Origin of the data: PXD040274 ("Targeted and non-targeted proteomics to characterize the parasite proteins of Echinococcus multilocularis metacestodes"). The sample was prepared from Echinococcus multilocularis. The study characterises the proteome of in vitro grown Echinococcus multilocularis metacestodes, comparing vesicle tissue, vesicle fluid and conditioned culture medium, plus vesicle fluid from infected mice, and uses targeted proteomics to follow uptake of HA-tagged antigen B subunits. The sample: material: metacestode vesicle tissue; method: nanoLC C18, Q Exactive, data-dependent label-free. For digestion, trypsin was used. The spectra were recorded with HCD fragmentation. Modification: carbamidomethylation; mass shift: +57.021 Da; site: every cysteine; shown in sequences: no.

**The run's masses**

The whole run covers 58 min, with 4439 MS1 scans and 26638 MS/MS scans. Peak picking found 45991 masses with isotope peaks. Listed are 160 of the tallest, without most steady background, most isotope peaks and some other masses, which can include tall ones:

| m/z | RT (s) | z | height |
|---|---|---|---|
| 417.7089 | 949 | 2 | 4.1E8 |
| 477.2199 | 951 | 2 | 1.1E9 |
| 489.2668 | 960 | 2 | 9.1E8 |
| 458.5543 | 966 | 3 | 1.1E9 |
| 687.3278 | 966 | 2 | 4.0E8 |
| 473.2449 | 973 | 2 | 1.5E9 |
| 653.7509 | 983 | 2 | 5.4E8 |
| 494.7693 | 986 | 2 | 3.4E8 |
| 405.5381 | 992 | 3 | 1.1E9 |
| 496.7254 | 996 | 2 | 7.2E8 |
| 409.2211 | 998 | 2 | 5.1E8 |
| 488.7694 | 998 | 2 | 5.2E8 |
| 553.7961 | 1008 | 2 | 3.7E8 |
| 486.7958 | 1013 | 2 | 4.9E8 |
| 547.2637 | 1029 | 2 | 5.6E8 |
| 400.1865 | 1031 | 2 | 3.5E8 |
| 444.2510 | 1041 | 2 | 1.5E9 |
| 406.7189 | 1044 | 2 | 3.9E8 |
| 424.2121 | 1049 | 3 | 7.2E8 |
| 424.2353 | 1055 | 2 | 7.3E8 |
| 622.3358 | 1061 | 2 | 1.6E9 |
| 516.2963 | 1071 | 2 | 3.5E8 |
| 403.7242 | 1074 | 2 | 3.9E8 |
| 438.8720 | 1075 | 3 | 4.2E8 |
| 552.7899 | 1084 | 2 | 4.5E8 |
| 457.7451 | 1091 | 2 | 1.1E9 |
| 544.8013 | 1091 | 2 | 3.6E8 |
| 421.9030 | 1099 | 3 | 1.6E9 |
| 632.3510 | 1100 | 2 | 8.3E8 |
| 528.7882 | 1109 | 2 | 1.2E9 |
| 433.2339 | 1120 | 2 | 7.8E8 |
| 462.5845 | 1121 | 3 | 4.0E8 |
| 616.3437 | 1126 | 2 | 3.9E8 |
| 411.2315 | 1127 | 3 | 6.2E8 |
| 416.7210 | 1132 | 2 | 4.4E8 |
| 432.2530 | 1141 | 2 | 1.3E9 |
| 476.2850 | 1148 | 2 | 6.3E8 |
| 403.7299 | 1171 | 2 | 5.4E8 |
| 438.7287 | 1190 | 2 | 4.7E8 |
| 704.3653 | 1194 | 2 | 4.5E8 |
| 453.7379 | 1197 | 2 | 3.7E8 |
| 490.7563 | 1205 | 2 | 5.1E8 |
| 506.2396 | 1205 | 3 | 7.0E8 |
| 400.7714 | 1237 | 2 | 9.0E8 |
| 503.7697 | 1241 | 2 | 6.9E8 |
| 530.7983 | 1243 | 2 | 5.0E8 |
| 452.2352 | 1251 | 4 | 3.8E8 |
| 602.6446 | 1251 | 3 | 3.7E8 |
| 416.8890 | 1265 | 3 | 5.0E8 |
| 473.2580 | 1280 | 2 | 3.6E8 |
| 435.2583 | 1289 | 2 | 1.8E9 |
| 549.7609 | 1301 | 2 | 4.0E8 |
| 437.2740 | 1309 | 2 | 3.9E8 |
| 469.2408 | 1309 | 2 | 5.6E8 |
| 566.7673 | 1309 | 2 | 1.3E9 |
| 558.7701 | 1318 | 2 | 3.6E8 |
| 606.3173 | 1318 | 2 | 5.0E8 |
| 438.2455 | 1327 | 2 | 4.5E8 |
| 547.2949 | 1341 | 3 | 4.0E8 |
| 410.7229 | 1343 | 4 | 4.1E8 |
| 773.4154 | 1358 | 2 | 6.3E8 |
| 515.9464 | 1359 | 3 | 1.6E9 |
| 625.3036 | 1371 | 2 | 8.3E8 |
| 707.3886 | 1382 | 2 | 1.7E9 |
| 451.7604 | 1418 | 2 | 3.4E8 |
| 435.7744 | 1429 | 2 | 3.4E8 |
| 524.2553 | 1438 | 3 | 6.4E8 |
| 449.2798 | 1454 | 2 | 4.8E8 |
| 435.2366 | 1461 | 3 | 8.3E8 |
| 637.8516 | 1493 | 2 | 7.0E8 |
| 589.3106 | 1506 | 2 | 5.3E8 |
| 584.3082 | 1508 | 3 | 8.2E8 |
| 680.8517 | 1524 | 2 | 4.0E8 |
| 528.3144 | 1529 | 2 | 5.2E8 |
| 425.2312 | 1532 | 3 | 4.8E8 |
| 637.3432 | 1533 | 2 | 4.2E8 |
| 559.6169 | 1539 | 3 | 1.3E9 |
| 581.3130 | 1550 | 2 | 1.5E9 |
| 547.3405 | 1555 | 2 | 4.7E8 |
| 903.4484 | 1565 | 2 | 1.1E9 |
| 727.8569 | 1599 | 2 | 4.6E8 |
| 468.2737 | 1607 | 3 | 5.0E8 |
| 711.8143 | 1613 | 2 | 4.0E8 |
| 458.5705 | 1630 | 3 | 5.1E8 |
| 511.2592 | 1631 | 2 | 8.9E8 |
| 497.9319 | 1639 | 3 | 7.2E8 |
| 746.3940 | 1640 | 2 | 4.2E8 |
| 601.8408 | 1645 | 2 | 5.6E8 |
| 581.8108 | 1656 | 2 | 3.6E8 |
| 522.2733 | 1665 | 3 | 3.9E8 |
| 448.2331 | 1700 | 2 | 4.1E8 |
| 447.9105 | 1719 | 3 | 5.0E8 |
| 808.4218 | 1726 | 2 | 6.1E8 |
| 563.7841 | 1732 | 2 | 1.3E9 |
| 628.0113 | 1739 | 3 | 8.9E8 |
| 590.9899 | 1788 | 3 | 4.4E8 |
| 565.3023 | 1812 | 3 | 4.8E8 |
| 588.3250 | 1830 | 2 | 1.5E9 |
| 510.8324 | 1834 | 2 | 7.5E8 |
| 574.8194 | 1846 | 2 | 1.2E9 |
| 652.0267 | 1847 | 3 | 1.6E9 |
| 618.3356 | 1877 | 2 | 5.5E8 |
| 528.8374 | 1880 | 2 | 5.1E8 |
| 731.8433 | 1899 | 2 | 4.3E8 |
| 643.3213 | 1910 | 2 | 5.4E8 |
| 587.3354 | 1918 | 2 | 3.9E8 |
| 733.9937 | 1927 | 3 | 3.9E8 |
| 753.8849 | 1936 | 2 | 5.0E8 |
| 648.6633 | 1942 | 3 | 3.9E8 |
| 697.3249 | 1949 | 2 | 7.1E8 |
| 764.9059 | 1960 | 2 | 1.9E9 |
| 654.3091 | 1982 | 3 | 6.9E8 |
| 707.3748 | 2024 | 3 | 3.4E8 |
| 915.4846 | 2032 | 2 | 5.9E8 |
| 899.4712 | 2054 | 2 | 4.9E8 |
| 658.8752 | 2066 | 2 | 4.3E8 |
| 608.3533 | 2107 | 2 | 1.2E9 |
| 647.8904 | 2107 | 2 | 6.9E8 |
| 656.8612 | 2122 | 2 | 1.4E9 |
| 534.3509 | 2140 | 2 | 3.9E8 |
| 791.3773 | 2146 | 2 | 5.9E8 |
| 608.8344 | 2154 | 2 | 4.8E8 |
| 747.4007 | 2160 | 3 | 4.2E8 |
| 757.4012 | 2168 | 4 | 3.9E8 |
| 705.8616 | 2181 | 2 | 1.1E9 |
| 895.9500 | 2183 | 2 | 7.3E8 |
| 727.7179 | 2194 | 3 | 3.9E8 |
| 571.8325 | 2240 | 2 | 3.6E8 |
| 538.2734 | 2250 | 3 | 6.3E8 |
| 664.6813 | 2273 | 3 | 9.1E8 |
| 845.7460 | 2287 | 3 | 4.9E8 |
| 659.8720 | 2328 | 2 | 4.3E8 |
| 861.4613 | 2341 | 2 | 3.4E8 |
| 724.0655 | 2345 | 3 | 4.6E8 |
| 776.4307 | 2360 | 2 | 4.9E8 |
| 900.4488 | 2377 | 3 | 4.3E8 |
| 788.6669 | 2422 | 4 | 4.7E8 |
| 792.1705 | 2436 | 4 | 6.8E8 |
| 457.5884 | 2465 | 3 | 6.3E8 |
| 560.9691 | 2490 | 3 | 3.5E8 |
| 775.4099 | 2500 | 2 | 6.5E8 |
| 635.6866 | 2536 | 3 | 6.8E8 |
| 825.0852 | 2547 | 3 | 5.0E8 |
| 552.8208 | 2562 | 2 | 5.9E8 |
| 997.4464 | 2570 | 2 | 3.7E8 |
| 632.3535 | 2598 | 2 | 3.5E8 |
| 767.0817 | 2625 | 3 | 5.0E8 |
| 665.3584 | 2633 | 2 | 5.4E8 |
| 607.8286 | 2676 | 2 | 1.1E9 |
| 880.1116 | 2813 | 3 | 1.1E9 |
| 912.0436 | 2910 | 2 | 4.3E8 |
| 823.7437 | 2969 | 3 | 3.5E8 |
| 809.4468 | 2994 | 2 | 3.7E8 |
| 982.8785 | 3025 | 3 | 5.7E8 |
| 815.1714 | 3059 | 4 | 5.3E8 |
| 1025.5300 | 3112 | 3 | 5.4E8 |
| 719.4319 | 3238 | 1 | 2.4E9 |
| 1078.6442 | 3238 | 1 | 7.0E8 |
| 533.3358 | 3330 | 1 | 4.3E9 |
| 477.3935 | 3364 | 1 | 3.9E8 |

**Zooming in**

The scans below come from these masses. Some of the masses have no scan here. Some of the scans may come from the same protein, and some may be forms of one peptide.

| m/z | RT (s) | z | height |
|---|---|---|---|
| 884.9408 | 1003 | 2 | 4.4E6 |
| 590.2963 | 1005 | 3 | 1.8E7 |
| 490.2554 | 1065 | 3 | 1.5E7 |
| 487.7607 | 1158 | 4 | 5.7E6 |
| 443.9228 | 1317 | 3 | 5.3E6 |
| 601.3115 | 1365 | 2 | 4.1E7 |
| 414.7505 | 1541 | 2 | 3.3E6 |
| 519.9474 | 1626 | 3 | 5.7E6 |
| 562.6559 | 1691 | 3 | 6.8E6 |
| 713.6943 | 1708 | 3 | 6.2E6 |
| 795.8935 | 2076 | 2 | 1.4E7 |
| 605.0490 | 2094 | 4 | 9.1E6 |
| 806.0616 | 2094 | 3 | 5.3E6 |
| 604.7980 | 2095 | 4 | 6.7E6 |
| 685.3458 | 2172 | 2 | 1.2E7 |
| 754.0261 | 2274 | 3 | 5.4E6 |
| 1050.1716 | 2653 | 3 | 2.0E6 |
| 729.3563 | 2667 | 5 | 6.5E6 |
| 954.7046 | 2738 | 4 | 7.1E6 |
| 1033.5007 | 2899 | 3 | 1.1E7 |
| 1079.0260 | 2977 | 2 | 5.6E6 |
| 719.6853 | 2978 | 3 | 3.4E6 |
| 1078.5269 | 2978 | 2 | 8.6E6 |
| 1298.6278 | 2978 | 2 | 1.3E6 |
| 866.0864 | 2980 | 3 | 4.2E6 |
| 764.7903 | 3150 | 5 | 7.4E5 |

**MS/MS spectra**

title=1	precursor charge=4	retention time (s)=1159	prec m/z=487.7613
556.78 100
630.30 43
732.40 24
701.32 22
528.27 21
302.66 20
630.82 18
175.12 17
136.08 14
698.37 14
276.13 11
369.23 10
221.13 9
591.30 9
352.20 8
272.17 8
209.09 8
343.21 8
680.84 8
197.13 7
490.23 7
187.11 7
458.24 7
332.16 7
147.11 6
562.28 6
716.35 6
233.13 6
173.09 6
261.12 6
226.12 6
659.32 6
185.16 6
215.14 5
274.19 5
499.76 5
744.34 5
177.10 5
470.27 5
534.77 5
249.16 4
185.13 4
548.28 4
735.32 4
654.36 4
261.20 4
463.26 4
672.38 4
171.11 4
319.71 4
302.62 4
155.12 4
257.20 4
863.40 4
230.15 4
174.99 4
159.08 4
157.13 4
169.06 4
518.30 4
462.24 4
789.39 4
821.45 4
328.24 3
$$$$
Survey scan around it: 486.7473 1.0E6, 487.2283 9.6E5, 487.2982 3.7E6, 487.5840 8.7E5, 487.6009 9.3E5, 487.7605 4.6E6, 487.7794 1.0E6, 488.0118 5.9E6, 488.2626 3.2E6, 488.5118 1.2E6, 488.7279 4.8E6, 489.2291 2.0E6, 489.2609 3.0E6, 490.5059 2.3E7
Peak annotations: 175.12 y1 +R | 272.17 y2 +P | 369.23 y3 +P | 470.27 y4 +T | 698.37 y6 +PM | 499.76 y9²⁺ +GSR | 528.27 y10²⁺ +G | 556.78 y11²⁺ +G | 680.84 y13²⁺ +TF | 716.35 y14²⁺ +A | 257.20 b2 +KK | 352.20 y3-NH3 | 462.24 y8-H2O²⁺ | 548.28 y11-NH3²⁺ | 789.39 y15-NH3²⁺ | 672.38 b6-NH3 | 173.09 int(AT) | 233.13 int(PY-CO) | 261.12 int(PY) | 332.16 int(PYA) | 136.08 imm(Y)
Peptide matches:
1. KKPYATFGGGSRPMTPPR, confident
From: Serine/threonine-protein phosphatase (EmuJ_000779500, A0A068YD17)

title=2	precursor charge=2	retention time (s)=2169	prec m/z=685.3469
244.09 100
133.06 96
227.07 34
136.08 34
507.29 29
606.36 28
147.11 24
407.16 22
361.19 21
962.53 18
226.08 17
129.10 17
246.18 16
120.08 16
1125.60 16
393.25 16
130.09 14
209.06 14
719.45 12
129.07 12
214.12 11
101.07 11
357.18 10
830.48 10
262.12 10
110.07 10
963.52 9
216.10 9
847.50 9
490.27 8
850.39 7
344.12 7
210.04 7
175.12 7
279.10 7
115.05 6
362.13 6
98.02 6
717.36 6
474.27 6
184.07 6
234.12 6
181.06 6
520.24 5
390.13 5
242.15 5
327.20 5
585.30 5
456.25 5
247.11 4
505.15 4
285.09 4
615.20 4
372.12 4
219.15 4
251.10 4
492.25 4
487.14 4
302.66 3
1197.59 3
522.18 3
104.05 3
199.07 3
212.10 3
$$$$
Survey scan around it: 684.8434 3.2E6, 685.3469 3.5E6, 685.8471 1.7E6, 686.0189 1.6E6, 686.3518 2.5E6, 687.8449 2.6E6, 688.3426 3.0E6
Peak annotations: none
Peptide matches: unassigned

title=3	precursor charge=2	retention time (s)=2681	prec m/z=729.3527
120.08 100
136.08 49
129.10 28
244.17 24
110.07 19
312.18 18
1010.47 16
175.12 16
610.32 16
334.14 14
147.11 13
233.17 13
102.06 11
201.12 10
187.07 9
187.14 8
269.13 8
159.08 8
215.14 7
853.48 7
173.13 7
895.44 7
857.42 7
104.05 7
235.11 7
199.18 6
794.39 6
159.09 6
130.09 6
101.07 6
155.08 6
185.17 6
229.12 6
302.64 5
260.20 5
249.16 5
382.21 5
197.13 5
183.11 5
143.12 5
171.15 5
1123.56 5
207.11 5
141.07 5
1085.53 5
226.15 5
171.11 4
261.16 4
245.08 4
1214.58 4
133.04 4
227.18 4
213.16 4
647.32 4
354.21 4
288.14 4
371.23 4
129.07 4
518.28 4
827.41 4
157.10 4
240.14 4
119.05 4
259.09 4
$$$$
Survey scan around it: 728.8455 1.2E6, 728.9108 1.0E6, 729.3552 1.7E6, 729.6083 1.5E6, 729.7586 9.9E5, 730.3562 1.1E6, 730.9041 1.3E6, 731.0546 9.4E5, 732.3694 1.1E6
Peak annotations: 147.11 y1 +K | 260.20 y2 +L | 518.28 y4 +EE | 647.32 y5 +E | 794.39 y6 +F | 895.44 y7 +T | 1010.47 y8 +D | 1123.56 y9 +L | 187.07 b2 +AD | 334.14 b3 +F | 129.10 y1-H2O | 130.09 y1-NH3 | 371.23 y3-H2O | 159.08 a2 | 102.06 imm(E) | 120.08 imm(F)
Peptide matches:
1. ADFLDTFEEELK with an M+1 precursor, probable
From: histone acetyltransferase (EmuJ_000223500, A0A087W190)

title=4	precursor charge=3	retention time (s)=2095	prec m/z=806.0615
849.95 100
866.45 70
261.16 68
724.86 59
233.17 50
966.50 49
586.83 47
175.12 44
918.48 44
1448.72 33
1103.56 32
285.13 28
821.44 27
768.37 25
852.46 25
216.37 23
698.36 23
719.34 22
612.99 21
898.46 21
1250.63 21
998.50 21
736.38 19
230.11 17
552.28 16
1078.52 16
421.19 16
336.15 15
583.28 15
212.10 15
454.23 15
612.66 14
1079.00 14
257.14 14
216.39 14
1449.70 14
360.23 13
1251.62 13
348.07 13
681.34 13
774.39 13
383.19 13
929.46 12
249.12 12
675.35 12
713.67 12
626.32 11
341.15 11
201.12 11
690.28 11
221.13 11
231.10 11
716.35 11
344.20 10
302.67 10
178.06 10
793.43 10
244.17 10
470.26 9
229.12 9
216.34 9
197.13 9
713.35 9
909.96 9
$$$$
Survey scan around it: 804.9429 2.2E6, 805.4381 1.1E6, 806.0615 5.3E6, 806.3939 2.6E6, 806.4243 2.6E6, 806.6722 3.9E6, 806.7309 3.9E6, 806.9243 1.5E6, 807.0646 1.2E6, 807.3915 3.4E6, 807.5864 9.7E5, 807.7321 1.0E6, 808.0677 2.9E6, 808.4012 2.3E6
Peak annotations: 175.12 y1 +R | 586.83 y9²⁺ | 821.44 y14²⁺ | 849.95 y15²⁺ +G | 918.48 y16²⁺ +H | 998.50 y17²⁺ +C | 1078.52 y18²⁺ +C | 719.34 y18³⁺ | 768.37 y19³⁺ +F | 261.16 b2 +IF | 421.19 b3 +C | 929.46 y7-NH3 | 233.17 a2
Peptide matches:
1. IFCCHGGLSPDLLNMEQIRR, probable
From: Serine/threonine-protein phosphatase (EmuJ_000779500, A0A068YD17)
Likely also present: LFVFHNSTQLFTR (2+, m/z 805.43): 360.23 b3 | 852.46 y7 | 966.50 y8 | 1103.56 y9 | 1250.63 y10

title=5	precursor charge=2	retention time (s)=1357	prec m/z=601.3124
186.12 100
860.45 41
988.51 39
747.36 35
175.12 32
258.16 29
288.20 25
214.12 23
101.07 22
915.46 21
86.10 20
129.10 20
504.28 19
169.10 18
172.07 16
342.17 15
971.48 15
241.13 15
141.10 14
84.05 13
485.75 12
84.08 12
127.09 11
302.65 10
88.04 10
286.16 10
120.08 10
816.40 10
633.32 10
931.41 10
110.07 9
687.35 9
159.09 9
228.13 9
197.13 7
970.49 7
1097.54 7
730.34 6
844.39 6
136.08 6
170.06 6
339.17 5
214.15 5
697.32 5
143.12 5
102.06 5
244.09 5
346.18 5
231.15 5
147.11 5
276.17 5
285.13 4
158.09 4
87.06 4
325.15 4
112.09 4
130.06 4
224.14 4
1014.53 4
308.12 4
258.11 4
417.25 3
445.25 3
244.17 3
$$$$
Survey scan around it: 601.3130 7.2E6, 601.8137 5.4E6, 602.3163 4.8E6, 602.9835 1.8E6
Peak annotations: 175.12 y1 +R | 288.20 y2 +I | 417.25 y3 +E | 504.28 y4 +S | 633.32 y5 +E | 747.36 y6 +N | 860.45 y7 +L | 988.51 y8 +Q | 214.12 b2 +NV | 342.17 b3 +Q | 158.09 y1-NH3 | 730.34 y6-NH3 | 970.49 y8-H2O | 971.48 y8-NH3 | 485.75 y8-H2O²⁺ | 325.15 b3-NH3 | 87.06 a1 | 186.12 a2 | 228.13 int(VQ) | 244.09 int(NE) | 84.05 imm(E-H2O) | 86.10 imm(L/I) | 101.07 imm(Q) | 102.06 imm(E) | 112.09 imm(R-NH3)
Peptide matches:
1. NVQLNESEIR, confident
From: Serine/threonine-protein phosphatase (EmuJ_000779500, A0A068YD17)
Likely also present: WVVENQVGNR (2+, m/z 600.81): 286.16 b2 | 346.18 y3 | 445.25 y4 | 687.35 y6 | 816.40 y7 | 915.46 y8

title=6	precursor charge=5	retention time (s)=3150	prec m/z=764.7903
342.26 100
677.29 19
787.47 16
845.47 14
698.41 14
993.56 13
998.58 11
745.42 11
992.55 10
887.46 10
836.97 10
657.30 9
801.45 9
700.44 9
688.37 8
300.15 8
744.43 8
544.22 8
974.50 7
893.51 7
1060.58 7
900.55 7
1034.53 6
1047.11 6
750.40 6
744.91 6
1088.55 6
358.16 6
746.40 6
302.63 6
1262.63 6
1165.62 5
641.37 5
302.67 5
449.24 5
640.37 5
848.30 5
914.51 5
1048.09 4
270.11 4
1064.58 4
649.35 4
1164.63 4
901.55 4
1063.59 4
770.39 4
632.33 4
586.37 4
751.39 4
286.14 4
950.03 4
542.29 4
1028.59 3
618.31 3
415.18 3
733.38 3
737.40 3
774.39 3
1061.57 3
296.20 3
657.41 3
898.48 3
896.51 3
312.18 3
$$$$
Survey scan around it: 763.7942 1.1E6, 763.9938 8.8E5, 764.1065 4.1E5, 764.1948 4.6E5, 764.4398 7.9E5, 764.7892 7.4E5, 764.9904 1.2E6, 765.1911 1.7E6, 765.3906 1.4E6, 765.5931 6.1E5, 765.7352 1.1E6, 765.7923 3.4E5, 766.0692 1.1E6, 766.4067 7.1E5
Peak annotations: 312.18 y2 +HR | 449.24 y3 +H | 649.35 y5 +SL | 750.40 y6 +T | 887.46 y7 +H | 1034.53 y8 +F | 1262.63 y10 +DL | 688.37 y11²⁺ +I | 744.91 y12²⁺ +L | 801.45 y13²⁺ +L | 836.97 y14²⁺ +A | 893.51 y15²⁺ +L | 998.58 y17²⁺ +PI | 1047.11 y18²⁺ +P | 698.41 y18³⁺ | 974.50 y27³⁺ | 300.15 b3 +DAI | 544.22 b5 +ED | 657.30 b6 +L | 770.39 b7 +I | 632.33 y5-NH3 | 733.38 y6-NH3 | 270.11 int(PDG) | 358.16 int(IED)
Peptide matches:
1. DAIEDLIENDPDGAGDSPPILALLIDLFHTSLHHR, confident
From: Protein farnesyltransferase/geranylgeranyltransferase type-1 subunit alpha (A0A068Y2V5)
Likely also present: KGDQLGFVENFCLSGAAAVIAK (3+, m/z 765.73): 542.29 b5 | 787.47 y9 | 900.55 y10 | 1060.58 y11

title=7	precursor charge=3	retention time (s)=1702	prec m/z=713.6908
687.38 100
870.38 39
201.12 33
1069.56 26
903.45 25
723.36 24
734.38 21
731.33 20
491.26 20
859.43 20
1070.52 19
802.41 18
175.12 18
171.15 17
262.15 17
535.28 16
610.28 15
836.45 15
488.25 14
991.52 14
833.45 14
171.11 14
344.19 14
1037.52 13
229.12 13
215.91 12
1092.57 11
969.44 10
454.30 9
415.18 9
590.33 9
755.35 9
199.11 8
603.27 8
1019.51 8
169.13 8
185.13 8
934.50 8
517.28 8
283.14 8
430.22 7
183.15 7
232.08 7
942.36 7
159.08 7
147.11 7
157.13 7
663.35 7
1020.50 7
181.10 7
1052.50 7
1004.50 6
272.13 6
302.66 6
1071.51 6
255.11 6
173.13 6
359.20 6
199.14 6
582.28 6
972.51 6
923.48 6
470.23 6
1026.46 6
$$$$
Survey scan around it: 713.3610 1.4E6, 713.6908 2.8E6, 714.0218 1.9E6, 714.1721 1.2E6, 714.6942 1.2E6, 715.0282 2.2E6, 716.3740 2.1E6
Peak annotations: 175.12 y1 +R | 359.20 y3 +SP | 488.25 y4 +E | 603.27 y5 +D | 731.33 y6 +Q | 859.43 y7 +K | 430.22 y7²⁺ | 972.51 y8 +L | 1069.56 y9 +P | 535.28 y9²⁺ | 272.13 b2 +DR | 755.35 b6 | 870.38 b7 +D | 969.44 b8 +V | 255.11 b2-NH3
Peptide matches:
1. DRPEWADVTPLKQDESPR, confident
From: Protein farnesyltransferase/geranylgeranyltransferase type-1 subunit alpha (A0A068Y2V5)

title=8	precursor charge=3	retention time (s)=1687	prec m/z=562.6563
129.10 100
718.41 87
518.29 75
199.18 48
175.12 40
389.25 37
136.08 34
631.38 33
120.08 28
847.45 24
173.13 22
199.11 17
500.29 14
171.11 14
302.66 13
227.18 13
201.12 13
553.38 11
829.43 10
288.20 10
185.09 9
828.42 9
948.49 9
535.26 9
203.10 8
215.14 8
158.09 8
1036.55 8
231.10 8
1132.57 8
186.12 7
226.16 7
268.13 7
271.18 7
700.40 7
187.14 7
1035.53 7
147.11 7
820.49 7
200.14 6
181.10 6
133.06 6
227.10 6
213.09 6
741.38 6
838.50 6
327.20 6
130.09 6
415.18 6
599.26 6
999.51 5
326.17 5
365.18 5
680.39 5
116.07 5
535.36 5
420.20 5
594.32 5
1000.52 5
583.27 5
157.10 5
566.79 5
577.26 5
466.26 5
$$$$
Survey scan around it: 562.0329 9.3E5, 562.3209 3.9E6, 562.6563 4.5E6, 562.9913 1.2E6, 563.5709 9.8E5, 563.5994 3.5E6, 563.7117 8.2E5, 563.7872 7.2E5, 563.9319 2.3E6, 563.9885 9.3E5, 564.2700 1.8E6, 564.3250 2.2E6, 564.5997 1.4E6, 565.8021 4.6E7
Peak annotations: 175.12 y1 +R | 288.20 y2 +L | 389.25 y3 +T | 518.29 y4 +E | 631.38 y5 +L | 718.41 y6 +S | 847.45 y7 +E | 948.49 y8 +T | 1035.53 y9 +S | 1132.57 y10 +P | 566.79 y10²⁺ | 227.18 b2 +LL | 838.50 b8 | 158.09 y1-NH3 | 271.18 y2-NH3 | 186.12 y3-H2O²⁺ | 500.29 y4-H2O | 700.40 y6-H2O | 829.43 y7-H2O | 535.36 b5-H2O | 820.49 b8-H2O | 199.18 a2 | 157.10 int(PS-CO) | 171.11 int(PT-CO) | 173.13 int(SL-CO) | 181.10 int(PT-H2O) | 185.09 int(PS) | 187.14 int(TL-CO) | 199.11 int(PT) | 201.12 int(SL) | 203.10 int(TE-CO) | 213.09 int(TE-H2O) | 215.14 int(TL) | 226.16 int(KP) | 231.10 int(TE) | 327.20 int(KPT) | 415.18 int(PSTE)
Peptide matches:
1. LLKPTPSTESLETLR with an M+1 precursor, confident
From: Protein farnesyltransferase/geranylgeranyltransferase type-1 subunit alpha (A0A068Y2V5)

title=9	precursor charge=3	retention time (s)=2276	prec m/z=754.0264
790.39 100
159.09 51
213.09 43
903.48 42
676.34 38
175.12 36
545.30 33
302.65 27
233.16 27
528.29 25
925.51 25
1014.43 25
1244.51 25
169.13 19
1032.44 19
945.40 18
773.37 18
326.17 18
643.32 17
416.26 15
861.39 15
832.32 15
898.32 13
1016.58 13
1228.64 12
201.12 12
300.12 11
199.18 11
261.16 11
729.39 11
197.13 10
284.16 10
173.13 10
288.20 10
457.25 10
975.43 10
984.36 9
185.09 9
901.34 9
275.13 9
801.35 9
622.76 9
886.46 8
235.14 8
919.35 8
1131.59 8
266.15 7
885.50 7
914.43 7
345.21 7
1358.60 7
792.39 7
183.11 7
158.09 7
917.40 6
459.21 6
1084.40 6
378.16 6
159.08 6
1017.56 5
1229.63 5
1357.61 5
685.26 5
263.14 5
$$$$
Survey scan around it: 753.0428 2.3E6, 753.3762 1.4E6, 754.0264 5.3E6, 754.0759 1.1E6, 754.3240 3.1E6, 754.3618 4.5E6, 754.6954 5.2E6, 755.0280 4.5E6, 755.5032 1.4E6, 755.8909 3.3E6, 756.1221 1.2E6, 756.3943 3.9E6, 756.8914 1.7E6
Peak annotations: 175.12 y1 +R | 288.20 y2 +I | 416.26 y3 +Q | 545.30 y4 +E | 676.34 y5 +M | 790.39 y6 +N | 903.48 y7 +L | 1131.59 y9 +DL | 1228.64 y10 +P | 261.16 b2 +IF | 832.32 b7 | 945.40 b8 +L | 1032.44 b9 +S | 1244.51 b11 +PD | 622.76 b11²⁺ | 1357.61 b12 +L | 158.09 y1-NH3 | 773.37 y6-NH3 | 886.46 y7-NH3 | 1014.43 b9-H2O | 233.16 a2 | 173.13 int(LS-CO) | 183.11 int(LS-H2O) | 185.09 int(SP) | 201.12 int(LS) | 213.09 int(PD) | 300.12 int(SPD) | 326.17 int(PDL) | 1358.60 b12 isotope
Peptide matches:
1. IFCCHGGLSPDLLNMEQIR, confident
From: Serine/threonine-protein phosphatase (EmuJ_000779500, A0A068YD17)

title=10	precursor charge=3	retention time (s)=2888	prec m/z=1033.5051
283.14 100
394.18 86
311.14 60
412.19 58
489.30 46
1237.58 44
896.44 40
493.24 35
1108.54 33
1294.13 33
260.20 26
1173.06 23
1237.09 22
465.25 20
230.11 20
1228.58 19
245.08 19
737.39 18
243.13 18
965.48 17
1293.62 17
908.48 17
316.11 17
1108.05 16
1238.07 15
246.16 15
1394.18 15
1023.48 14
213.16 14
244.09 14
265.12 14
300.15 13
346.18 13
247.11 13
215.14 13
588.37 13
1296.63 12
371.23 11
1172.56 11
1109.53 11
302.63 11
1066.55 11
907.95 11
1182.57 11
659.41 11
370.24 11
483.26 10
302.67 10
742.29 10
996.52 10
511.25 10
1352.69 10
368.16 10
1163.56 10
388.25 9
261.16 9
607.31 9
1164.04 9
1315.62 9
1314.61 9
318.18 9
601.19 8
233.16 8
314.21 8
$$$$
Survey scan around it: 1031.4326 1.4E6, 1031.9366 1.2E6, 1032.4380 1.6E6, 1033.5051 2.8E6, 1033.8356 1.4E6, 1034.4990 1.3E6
Peak annotations: 260.20 y2 +LK | 388.25 y3 +Q | 489.30 y4 +T | 588.37 y5 +V | 659.41 y6 +A | 1352.69 y11 | 907.95 y15²⁺ | 965.48 y16²⁺ +D | 1172.56 y20²⁺ | 1237.09 y21²⁺ +E | 1293.62 y22²⁺ +I | 311.14 b2 +FY | 412.19 b3 +T | 511.25 b4 +V | 370.24 y3-H2O | 371.23 y3-NH3 | 1163.56 y20-H2O²⁺ | 1164.04 y20-NH3²⁺ | 1228.58 y21-NH3²⁺ | 394.18 b3-H2O | 493.24 b4-H2O | 283.14 a2 | 483.26 a4 | 213.16 int(VI) | 215.14 int(IE-CO) | 230.11 int(TQ) | 243.13 int(IE) | 247.11 int(YT-H2O) | 265.12 int(YT) | 300.15 int(EGL) | 314.21 int(TVI) | 316.11 int(EEG) | 1173.06 y20²⁺ isotope | 1237.58 y21²⁺ isotope | 1294.13 y22²⁺ isotope
Peptide matches:
1. FYTVIEEGLDDTVFDREMNYAVTQLK with an M+2 precursor, confident
From: Protein farnesyltransferase/geranylgeranyltransferase type-1 subunit alpha (A0A068Y2V5)

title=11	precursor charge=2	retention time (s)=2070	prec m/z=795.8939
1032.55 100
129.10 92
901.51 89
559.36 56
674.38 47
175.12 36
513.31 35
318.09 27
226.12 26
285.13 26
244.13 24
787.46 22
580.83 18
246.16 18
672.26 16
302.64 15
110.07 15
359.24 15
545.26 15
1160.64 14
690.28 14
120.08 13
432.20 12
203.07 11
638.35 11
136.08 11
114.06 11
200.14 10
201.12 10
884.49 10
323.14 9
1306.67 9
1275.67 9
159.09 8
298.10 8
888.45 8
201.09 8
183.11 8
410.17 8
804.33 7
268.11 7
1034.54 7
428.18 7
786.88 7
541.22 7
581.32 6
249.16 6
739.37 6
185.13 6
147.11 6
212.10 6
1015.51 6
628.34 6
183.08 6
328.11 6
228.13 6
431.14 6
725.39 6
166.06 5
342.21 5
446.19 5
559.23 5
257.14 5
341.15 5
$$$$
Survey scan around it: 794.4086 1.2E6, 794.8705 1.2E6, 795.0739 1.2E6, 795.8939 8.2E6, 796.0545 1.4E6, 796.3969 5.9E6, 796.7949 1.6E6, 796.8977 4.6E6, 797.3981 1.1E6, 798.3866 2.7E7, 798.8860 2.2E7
Peak annotations: 175.12 y1 +R | 246.16 y2 +A | 359.24 y3 +I | 559.36 y5 +SI | 674.38 y6 +D | 787.46 y7 +I | 901.51 y8 +N | 1032.55 y9 +M | 1160.64 y10 +K | 580.83 y10²⁺ | 1275.67 y11 +D | 638.35 y11²⁺ | 739.37 y13²⁺ +SD | 114.06 b1 +[Acetyl]-A | 201.09 b2 +S | 431.14 b4 +DD | 559.23 b5 +K | 690.28 b6 +M | 804.33 b7 +N | 342.21 y3-NH3 | 884.49 y8-NH3 | 1015.51 y9-NH3 | 183.08 b2-H2O | 298.10 b3-H2O | 541.22 b5-H2O | 672.26 b6-H2O | 786.88 precursor-H2O²⁺ | 183.11 int(SI-H2O) | 185.13 int(IA) | 200.14 int(NI-CO) | 201.12 int(SI) | 203.07 int(SD) | 228.13 int(NI) | 244.13 int(DK) | 318.09 int(SDD) | 446.19 int(SDDK)
Peptide matches:
1. [Acetyl]-ASDDKMNIDSIIAR, confident
From: Serine/threonine-protein phosphatase (EmuJ_000779500, A0A068YD17)

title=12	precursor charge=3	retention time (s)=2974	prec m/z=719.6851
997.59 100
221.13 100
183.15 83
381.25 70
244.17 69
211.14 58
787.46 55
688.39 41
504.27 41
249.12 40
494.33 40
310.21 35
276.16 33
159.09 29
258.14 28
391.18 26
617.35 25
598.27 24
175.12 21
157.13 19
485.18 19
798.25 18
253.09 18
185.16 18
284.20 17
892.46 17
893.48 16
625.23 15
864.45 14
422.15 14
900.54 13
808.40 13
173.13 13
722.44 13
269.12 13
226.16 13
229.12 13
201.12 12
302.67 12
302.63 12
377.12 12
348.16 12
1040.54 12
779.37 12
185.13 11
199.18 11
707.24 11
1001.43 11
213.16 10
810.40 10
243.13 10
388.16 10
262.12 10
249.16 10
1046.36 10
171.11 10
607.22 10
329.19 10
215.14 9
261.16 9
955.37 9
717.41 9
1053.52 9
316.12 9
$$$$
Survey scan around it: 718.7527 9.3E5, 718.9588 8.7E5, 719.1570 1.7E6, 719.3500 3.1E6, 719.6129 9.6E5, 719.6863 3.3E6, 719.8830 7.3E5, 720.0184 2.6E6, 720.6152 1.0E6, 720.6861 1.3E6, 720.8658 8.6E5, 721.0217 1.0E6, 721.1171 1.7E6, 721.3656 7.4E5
Peak annotations: 276.16 y2 +EK | 391.18 y3 +D | 504.27 y4 +I | 617.35 y5 +I | 688.39 y6 +A | 787.46 y7 +V | 900.54 y8 +I | 997.59 y9 +P | 249.12 b2 +TF | 625.23 b5 +TDC | 1046.36 b8 +FNC | 258.14 y2-H2O | 607.22 b5-H2O | 221.13 a2 | 284.20 int(IVA) | 310.21 int(PIV) | 381.25 int(PIVA) | 388.16 int(NCL) | 422.15 int(CFN) | 494.33 int(PIVAI)
Peptide matches:
1. TFTDCFNCLPIVAIIDEK with an M+1 precursor, confident
From: Serine/threonine-protein phosphatase (EmuJ_000779500, A0A068YD17)

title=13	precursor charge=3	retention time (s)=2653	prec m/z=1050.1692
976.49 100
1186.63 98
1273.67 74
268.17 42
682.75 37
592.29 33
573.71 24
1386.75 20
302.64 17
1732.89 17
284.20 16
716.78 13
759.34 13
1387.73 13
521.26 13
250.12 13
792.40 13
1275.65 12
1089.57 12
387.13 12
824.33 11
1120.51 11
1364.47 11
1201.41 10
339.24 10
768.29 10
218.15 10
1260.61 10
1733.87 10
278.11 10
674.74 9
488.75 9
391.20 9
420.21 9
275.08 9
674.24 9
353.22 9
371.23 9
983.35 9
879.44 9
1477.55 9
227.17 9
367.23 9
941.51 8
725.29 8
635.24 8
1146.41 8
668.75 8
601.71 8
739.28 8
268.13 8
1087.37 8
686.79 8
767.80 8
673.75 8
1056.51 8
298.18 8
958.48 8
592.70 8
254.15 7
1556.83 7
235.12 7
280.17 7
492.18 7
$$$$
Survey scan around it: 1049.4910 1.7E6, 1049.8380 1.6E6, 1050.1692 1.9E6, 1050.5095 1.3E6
Peak annotations: 218.15 y2 +AK | 420.21 y4 +SD | 521.26 y5 +T | 592.29 y6 +A | 792.40 y8 +TV | 879.44 y9 +S | 976.49 y10 +P | 488.75 y10²⁺ | 1089.57 y11 +L | 1186.63 y12 +P | 1273.67 y13 +S | 1386.75 y14 +I | 1556.83 y16 +GL | 1087.37 b9 | 1201.41 b10 +N | 1364.47 b11 +Y | 682.75 b11²⁺ | 1477.55 b12 +L | 739.28 b12²⁺ | 824.33 b14²⁺ +LG | 958.48 y10-H2O | 592.70 b10-NH3²⁺ | 673.75 b11-H2O²⁺ | 674.24 b11-NH3²⁺ | 227.17 int(LL) | 235.12 int(PH) | 250.12 int(NY-CO) | 275.08 int(CN) | 278.11 int(NY) | 280.17 int(ISP-H2O) | 284.20 int(LLG) | 298.18 int(ISP) | 371.23 int(GLIS) | 391.20 int(NYL)
Peptide matches:
1. SMPHNECACNYLLGLISPLPSTVATSDAK with an M+2 precursor, confident
From: Protein farnesyltransferase/geranylgeranyltransferase type-1 subunit alpha (A0A068Y2V5)

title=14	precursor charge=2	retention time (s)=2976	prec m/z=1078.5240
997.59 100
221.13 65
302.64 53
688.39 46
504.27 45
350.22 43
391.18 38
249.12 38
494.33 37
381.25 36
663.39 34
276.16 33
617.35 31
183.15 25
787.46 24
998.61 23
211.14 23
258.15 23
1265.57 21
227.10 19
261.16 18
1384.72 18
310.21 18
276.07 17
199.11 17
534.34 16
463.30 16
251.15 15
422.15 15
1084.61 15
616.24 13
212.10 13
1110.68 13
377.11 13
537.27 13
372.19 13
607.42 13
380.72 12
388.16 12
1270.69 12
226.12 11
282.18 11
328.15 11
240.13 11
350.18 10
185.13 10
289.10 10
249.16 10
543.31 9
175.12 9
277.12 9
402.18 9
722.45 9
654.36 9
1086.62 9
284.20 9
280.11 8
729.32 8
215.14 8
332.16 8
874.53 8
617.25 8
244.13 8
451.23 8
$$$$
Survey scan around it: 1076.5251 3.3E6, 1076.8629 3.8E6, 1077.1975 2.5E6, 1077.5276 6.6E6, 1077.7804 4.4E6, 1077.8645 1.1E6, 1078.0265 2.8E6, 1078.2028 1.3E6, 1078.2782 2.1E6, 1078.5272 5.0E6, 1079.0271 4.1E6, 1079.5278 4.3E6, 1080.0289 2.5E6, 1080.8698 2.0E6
Peak annotations: 276.16 y2 +EK | 391.18 y3 +D | 504.27 y4 +I | 617.35 y5 +I | 688.39 y6 +A | 787.46 y7 +V | 997.59 y9 +PI | 1110.68 y10 +L | 249.12 b2 +TF | 350.18 b3 +T | 258.15 y2-H2O | 332.16 b3-H2O | 221.13 a2 | 284.20 int(IVA) | 310.21 int(PIV) | 377.11 int(TDC) | 381.25 int(PIVA) | 422.15 int(CFN) | 494.33 int(PIVAI) | 607.42 int(PIVAII)
Peptide matches:
1. TFTDCFNCLPIVAIIDEK, confident
From: Serine/threonine-protein phosphatase (EmuJ_000779500, A0A068YD17)

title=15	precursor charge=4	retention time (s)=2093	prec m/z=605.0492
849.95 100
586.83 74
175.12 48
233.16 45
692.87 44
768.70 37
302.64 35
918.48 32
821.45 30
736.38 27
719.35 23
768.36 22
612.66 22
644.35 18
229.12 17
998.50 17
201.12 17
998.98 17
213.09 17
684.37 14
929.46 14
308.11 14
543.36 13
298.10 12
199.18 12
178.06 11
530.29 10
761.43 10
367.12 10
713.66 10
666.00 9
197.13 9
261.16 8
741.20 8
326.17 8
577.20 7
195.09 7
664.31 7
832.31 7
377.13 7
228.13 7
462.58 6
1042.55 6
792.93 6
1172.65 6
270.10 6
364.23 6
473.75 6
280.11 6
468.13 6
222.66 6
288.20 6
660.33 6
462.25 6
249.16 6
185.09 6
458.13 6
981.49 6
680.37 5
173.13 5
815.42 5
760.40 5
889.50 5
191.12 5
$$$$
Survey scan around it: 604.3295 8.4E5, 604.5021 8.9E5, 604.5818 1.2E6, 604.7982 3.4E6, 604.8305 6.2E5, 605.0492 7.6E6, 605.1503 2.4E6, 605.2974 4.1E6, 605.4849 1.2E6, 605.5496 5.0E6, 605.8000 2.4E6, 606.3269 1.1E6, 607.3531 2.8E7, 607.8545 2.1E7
Peak annotations: 175.12 y1 +R | 222.66 y3²⁺ +IR | 473.75 y7²⁺ | 530.29 y8²⁺ +L | 1172.65 y9 +L | 586.83 y9²⁺ | 644.35 y10²⁺ +D | 692.87 y11²⁺ +P | 462.25 y11³⁺ | 736.38 y12²⁺ +S | 792.93 y13²⁺ +L | 821.45 y14²⁺ +G | 849.95 y15²⁺ +G | 918.48 y16²⁺ +H | 612.66 y16³⁺ | 998.50 y17²⁺ +C | 666.00 y17³⁺ | 719.35 y18³⁺ +C | 768.36 y19³⁺ +F | 261.16 b2 +IF | 684.37 y5-NH3 | 815.42 y6-NH3 | 929.46 y7-NH3 | 1042.55 y8-NH3 | 233.16 a2 | 173.13 int(LS-CO) | 185.09 int(SP) | 195.09 int(HG) | 201.12 int(LS) | 213.09 int(PD) | 228.13 int(LN) | 229.12 int(DL) | 270.10 int(CH-CO) | 280.11 int(FC-CO) | 298.10 int(CH) | 308.11 int(FC) | 326.17 int(PDL) | 458.13 int(CCH) | 468.13 int(FCC) | 462.58 y11³⁺ isotope | 768.70 y19³⁺ isotope
Peptide matches:
1. IFCCHGGLSPDLLNMEQIRR with an M+1 precursor, confident
From: Serine/threonine-protein phosphatase (EmuJ_000779500, A0A068YD17)

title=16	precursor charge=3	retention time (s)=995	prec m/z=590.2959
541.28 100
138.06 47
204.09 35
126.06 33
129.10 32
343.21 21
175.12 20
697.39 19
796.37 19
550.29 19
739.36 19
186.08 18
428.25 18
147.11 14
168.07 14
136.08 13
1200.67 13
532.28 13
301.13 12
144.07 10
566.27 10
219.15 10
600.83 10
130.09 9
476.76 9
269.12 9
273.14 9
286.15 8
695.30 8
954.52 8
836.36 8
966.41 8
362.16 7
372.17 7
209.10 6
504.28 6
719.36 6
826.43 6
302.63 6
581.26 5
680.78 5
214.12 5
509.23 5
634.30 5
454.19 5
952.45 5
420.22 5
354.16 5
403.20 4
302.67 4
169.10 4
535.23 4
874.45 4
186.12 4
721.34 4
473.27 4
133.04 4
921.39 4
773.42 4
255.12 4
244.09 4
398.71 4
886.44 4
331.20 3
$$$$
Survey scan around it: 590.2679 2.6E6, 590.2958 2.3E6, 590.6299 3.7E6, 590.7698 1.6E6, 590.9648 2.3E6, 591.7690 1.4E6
Peak annotations: 175.12 y1 +R | 403.20 y3 +NN | 566.27 y4 +Y | 695.30 y5 +E | 796.37 y6 +T | 952.45 y8 +GV | 874.45 b8 | 136.08 imm(Y)
Peptide matches:
1. FRKPNSSGVTEYNNR, probable
From: Calcium binding protein p22 (EmuJ_000447500, A0A068Y4M5)

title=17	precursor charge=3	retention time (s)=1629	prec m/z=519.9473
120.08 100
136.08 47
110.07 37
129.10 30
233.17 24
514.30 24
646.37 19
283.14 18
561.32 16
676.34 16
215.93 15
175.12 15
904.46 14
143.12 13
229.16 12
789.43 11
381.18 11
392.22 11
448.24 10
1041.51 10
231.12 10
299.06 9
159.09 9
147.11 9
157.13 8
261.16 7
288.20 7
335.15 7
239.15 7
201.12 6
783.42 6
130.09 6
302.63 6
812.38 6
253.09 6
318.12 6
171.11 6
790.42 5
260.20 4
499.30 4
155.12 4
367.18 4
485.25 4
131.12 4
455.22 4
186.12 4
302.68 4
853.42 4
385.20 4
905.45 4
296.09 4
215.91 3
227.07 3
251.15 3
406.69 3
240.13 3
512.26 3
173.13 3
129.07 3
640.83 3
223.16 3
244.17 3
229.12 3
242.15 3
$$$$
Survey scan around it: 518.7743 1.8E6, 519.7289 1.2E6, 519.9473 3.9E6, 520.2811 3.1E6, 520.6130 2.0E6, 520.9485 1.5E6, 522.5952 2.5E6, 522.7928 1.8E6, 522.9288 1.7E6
Peak annotations: 175.12 y1 +R | 335.15 y2 +C | 448.24 y3 +I | 561.32 y4 +L | 676.34 y5 +D | 789.43 y6 +L | 904.46 y7 +D | 1041.51 y8 +H | 261.16 b2 +FL | 385.20 b6²⁺ | 318.12 y2-NH3 | 512.26 y8-H2O²⁺ | 640.83 y10-NH3²⁺ | 499.30 b4-H2O | 233.17 a2 | 201.12 int(DL-CO) | 229.12 int(DL) | 242.15 int(LQ) | 253.09 int(HD) | 110.07 imm(H) | 120.08 imm(F)
Peptide matches:
1. FLQKHDLDLICR, confident
From: Serine/threonine-protein phosphatase (EmuJ_000779500, A0A068YD17)

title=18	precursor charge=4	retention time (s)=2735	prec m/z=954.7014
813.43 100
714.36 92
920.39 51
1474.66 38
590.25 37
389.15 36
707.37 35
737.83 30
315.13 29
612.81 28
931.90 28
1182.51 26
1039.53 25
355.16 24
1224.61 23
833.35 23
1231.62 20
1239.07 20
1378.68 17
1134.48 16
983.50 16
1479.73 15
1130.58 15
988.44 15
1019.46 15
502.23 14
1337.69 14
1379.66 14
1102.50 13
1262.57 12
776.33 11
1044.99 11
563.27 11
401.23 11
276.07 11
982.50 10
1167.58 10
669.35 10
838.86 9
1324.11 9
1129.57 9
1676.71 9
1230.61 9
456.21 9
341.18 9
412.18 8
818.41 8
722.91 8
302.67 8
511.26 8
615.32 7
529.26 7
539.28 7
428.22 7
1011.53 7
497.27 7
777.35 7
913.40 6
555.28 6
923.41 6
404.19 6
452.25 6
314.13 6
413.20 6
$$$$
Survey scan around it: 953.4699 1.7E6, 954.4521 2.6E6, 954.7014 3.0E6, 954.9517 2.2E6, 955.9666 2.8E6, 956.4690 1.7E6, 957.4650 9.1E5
Peak annotations: 404.19 y3 +NDR | 590.25 y5 +GE | 776.33 y6 +W | 833.35 y7 +G | 920.39 y8 +S | 1019.46 y9 +V | 1134.48 y10 +D | 1262.57 y11 +K | 1474.66 y13 +PD | 737.83 y13²⁺ | 1676.71 y15 +SD | 838.86 y15²⁺ | 931.90 y16²⁺ +W | 988.44 y17²⁺ +L | 1044.99 y18²⁺ +L | 1102.50 y19²⁺ +D | 1182.51 y20²⁺ +C | 1239.07 y21²⁺ +L | 1324.11 y23²⁺ +GL | 401.23 b3 +IMR | 714.36 b6 +PTD | 813.43 b7 +V | 1039.53 b9 +PE | 1167.58 b10 +Q | 1224.61 b11 +G | 612.81 b11²⁺ | 1337.69 b12 +L | 669.35 b12²⁺ | 1011.53 a9 | 276.07 int(CD) | 314.13 int(PTD) | 315.13 int(EQG) | 341.18 int(PDK) | 355.16 int(PEQ) | 389.15 int(LCD) | 412.18 int(PEQG) | 413.20 int(PTDV) | 428.22 int(EQGL) | 456.21 int(DPDK) | 502.23 int(LLCD) | 555.28 int(PDKDV)
Peptide matches:
1. IMRPTDVPEQGLLCDLLWSDPDKDVSGWGENDR with an M+2 precursor, confident
From: Serine/threonine-protein phosphatase (EmuJ_000779500, A0A068YD17)

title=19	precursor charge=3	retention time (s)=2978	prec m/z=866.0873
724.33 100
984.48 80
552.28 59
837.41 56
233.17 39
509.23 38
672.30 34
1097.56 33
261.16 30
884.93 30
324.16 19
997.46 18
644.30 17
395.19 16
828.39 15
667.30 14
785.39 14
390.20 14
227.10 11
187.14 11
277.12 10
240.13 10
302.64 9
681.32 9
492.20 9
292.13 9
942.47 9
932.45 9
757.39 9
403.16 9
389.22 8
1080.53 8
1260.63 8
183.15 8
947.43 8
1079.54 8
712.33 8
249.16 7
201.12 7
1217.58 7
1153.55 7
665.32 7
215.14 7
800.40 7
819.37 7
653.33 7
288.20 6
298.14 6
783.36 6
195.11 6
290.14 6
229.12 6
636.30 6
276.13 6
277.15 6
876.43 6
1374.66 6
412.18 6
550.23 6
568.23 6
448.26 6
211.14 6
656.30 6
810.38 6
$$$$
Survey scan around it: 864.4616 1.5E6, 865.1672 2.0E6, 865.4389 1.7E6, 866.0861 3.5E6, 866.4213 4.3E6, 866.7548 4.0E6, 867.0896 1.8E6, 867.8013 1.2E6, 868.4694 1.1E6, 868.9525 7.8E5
Peak annotations: 290.14 y2 +DR | 389.22 y3 +V | 195.11 y3²⁺ | 552.28 y4 +Y | 667.30 y5 +D | 724.33 y6 +G | 837.41 y7 +L | 984.48 y8 +F | 1097.56 y9 +L | 1260.63 y10 +Y | 1374.66 y11 +N | 884.93 y15²⁺ | 261.16 b2 +LF | 390.20 b3 +E | 681.32 b6 +YGA | 828.39 b7 +F | 1080.53 y9-NH3 | 810.38 b7-H2O | 233.17 a2 | 653.33 a6 | 800.40 a7 | 227.10 int(PE) | 249.16 int(YL-CO) | 276.13 int(GAF) | 277.12 int(FE) | 277.15 int(YL) | 292.13 int(YGA) | 298.14 int(PEA) | 324.16 int(PPE) | 395.19 int(PPEA) | 509.23 int(PPEAN) | 672.30 int(PPEANY)
Peptide matches:
1. LFEYGAFPPEANYLFLGDYVDR, confident
From: Serine/threonine-protein phosphatase (EmuJ_000779500, A0A068YD17)

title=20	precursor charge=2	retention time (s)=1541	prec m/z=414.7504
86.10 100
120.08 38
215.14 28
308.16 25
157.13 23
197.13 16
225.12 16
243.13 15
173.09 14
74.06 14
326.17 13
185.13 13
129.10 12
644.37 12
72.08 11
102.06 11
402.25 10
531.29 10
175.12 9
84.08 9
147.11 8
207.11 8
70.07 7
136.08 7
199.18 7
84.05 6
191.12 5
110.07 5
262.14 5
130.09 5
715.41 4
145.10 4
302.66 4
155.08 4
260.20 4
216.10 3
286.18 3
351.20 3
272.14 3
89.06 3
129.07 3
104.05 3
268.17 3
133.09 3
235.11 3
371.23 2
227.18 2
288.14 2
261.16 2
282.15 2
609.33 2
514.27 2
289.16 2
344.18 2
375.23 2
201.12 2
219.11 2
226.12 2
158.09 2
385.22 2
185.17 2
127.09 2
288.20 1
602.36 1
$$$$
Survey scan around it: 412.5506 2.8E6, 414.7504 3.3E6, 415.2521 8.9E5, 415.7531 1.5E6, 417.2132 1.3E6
Peak annotations: 175.12 y1 +R | 289.16 y2 +N | 402.25 y3 +L | 531.29 y4 +E | 644.37 y5 +L | 715.41 y6 +A | 185.13 b2 +LA | 158.09 y1-NH3 | 272.14 y2-NH3 | 385.22 y3-NH3 | 514.27 y4-NH3 | 157.13 a2 | 84.05 imm(E-H2O) | 86.10 imm(L/I) | 102.06 imm(E)
Peptide matches:
1. LALELNR, confident
From: Protein farnesyltransferase/geranylgeranyltransferase type-1 subunit alpha (A0A068Y2V5)

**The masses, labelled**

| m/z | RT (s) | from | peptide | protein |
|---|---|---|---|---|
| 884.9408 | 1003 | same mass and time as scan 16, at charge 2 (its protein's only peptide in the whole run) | FRKPNSSGVTEYNNR | Calcium binding protein p22 (A0A068Y4M5) (rests on one peptide) |
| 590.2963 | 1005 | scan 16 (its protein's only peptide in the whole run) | FRKPNSSGVTEYNNR | Calcium binding protein p22 (A0A068Y4M5) (rests on one peptide) |
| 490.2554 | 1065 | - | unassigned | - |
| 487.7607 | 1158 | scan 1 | KKPYATFGGGSRPMTPPR | Serine/threonine-protein phosphatase (A0A068YD17) |
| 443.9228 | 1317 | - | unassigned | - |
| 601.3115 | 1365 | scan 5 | NVQLNESEIR | Serine/threonine-protein phosphatase (A0A068YD17) |
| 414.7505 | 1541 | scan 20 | LALELNR | Protein farnesyltransferase/geranylgeranyltransferase type-1 subunit alpha (A0A068Y2V5) |
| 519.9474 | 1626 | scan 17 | FLQKHDLDLICR | Serine/threonine-protein phosphatase (A0A068YD17) |
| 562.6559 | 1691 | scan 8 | LLKPTPSTESLETLR with an M+1 precursor | Protein farnesyltransferase/geranylgeranyltransferase type-1 subunit alpha (A0A068Y2V5) |
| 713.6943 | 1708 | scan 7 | DRPEWADVTPLKQDESPR | Protein farnesyltransferase/geranylgeranyltransferase type-1 subunit alpha (A0A068Y2V5) |
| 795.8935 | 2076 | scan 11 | [Acetyl]-ASDDKMNIDSIIAR | Serine/threonine-protein phosphatase (A0A068YD17) |
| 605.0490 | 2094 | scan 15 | IFCCHGGLSPDLLNMEQIRR with an M+1 precursor | Serine/threonine-protein phosphatase (A0A068YD17) |
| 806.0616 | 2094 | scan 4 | IFCCHGGLSPDLLNMEQIRR | Serine/threonine-protein phosphatase (A0A068YD17) |
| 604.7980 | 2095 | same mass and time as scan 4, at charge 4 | IFCCHGGLSPDLLNMEQIRR | Serine/threonine-protein phosphatase (A0A068YD17) |
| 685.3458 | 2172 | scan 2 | unassigned | - |
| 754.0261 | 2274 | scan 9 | IFCCHGGLSPDLLNMEQIR | Serine/threonine-protein phosphatase (A0A068YD17) |
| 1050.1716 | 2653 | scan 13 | SMPHNECACNYLLGLISPLPSTVATSDAK with an M+2 precursor | Protein farnesyltransferase/geranylgeranyltransferase type-1 subunit alpha (A0A068Y2V5) |
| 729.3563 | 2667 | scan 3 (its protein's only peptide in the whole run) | ADFLDTFEEELK with an M+1 precursor | histone acetyltransferase (A0A087W190) (rests on one peptide) |
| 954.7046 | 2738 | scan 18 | IMRPTDVPEQGLLCDLLWSDPDKDVSGWGENDR with an M+2 precursor | Serine/threonine-protein phosphatase (A0A068YD17) |
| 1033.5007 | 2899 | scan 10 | FYTVIEEGLDDTVFDREMNYAVTQLK with an M+2 precursor | Protein farnesyltransferase/geranylgeranyltransferase type-1 subunit alpha (A0A068Y2V5) |
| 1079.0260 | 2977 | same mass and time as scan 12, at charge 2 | TFTDCFNCLPIVAIIDEK with an M+1 precursor | Serine/threonine-protein phosphatase (A0A068YD17) |
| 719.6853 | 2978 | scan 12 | TFTDCFNCLPIVAIIDEK with an M+1 precursor | Serine/threonine-protein phosphatase (A0A068YD17) |
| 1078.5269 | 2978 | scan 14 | TFTDCFNCLPIVAIIDEK | Serine/threonine-protein phosphatase (A0A068YD17) |
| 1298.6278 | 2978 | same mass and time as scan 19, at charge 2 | LFEYGAFPPEANYLFLGDYVDR | Serine/threonine-protein phosphatase (A0A068YD17) |
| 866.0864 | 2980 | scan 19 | LFEYGAFPPEANYLFLGDYVDR | Serine/threonine-protein phosphatase (A0A068YD17) |
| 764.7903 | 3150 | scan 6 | DAIEDLIENDPDGAGDSPPILALLIDLFHTSLHHR | Protein farnesyltransferase/geranylgeranyltransferase type-1 subunit alpha (A0A068Y2V5) |

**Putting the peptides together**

- Scans 1, 4, 5, 9, 11, 12, 14, 15, 17, 18 and 19: 9 peptides of Serine/threonine-protein phosphatase (EmuJ_000779500, A0A068YD17). These scans cover residues 2-15, 27-36, 75-96, 151-221, 235-246 and 302-319 of its 326 residues.
- Scans 6, 7, 8, 10, 13 and 20: 6 peptides of Protein farnesyltransferase/geranylgeranyltransferase type-1 subunit alpha (A0A068Y2V5). These scans cover residues 16-33, 211-265, 276-325 and 338-344 of its 365 residues.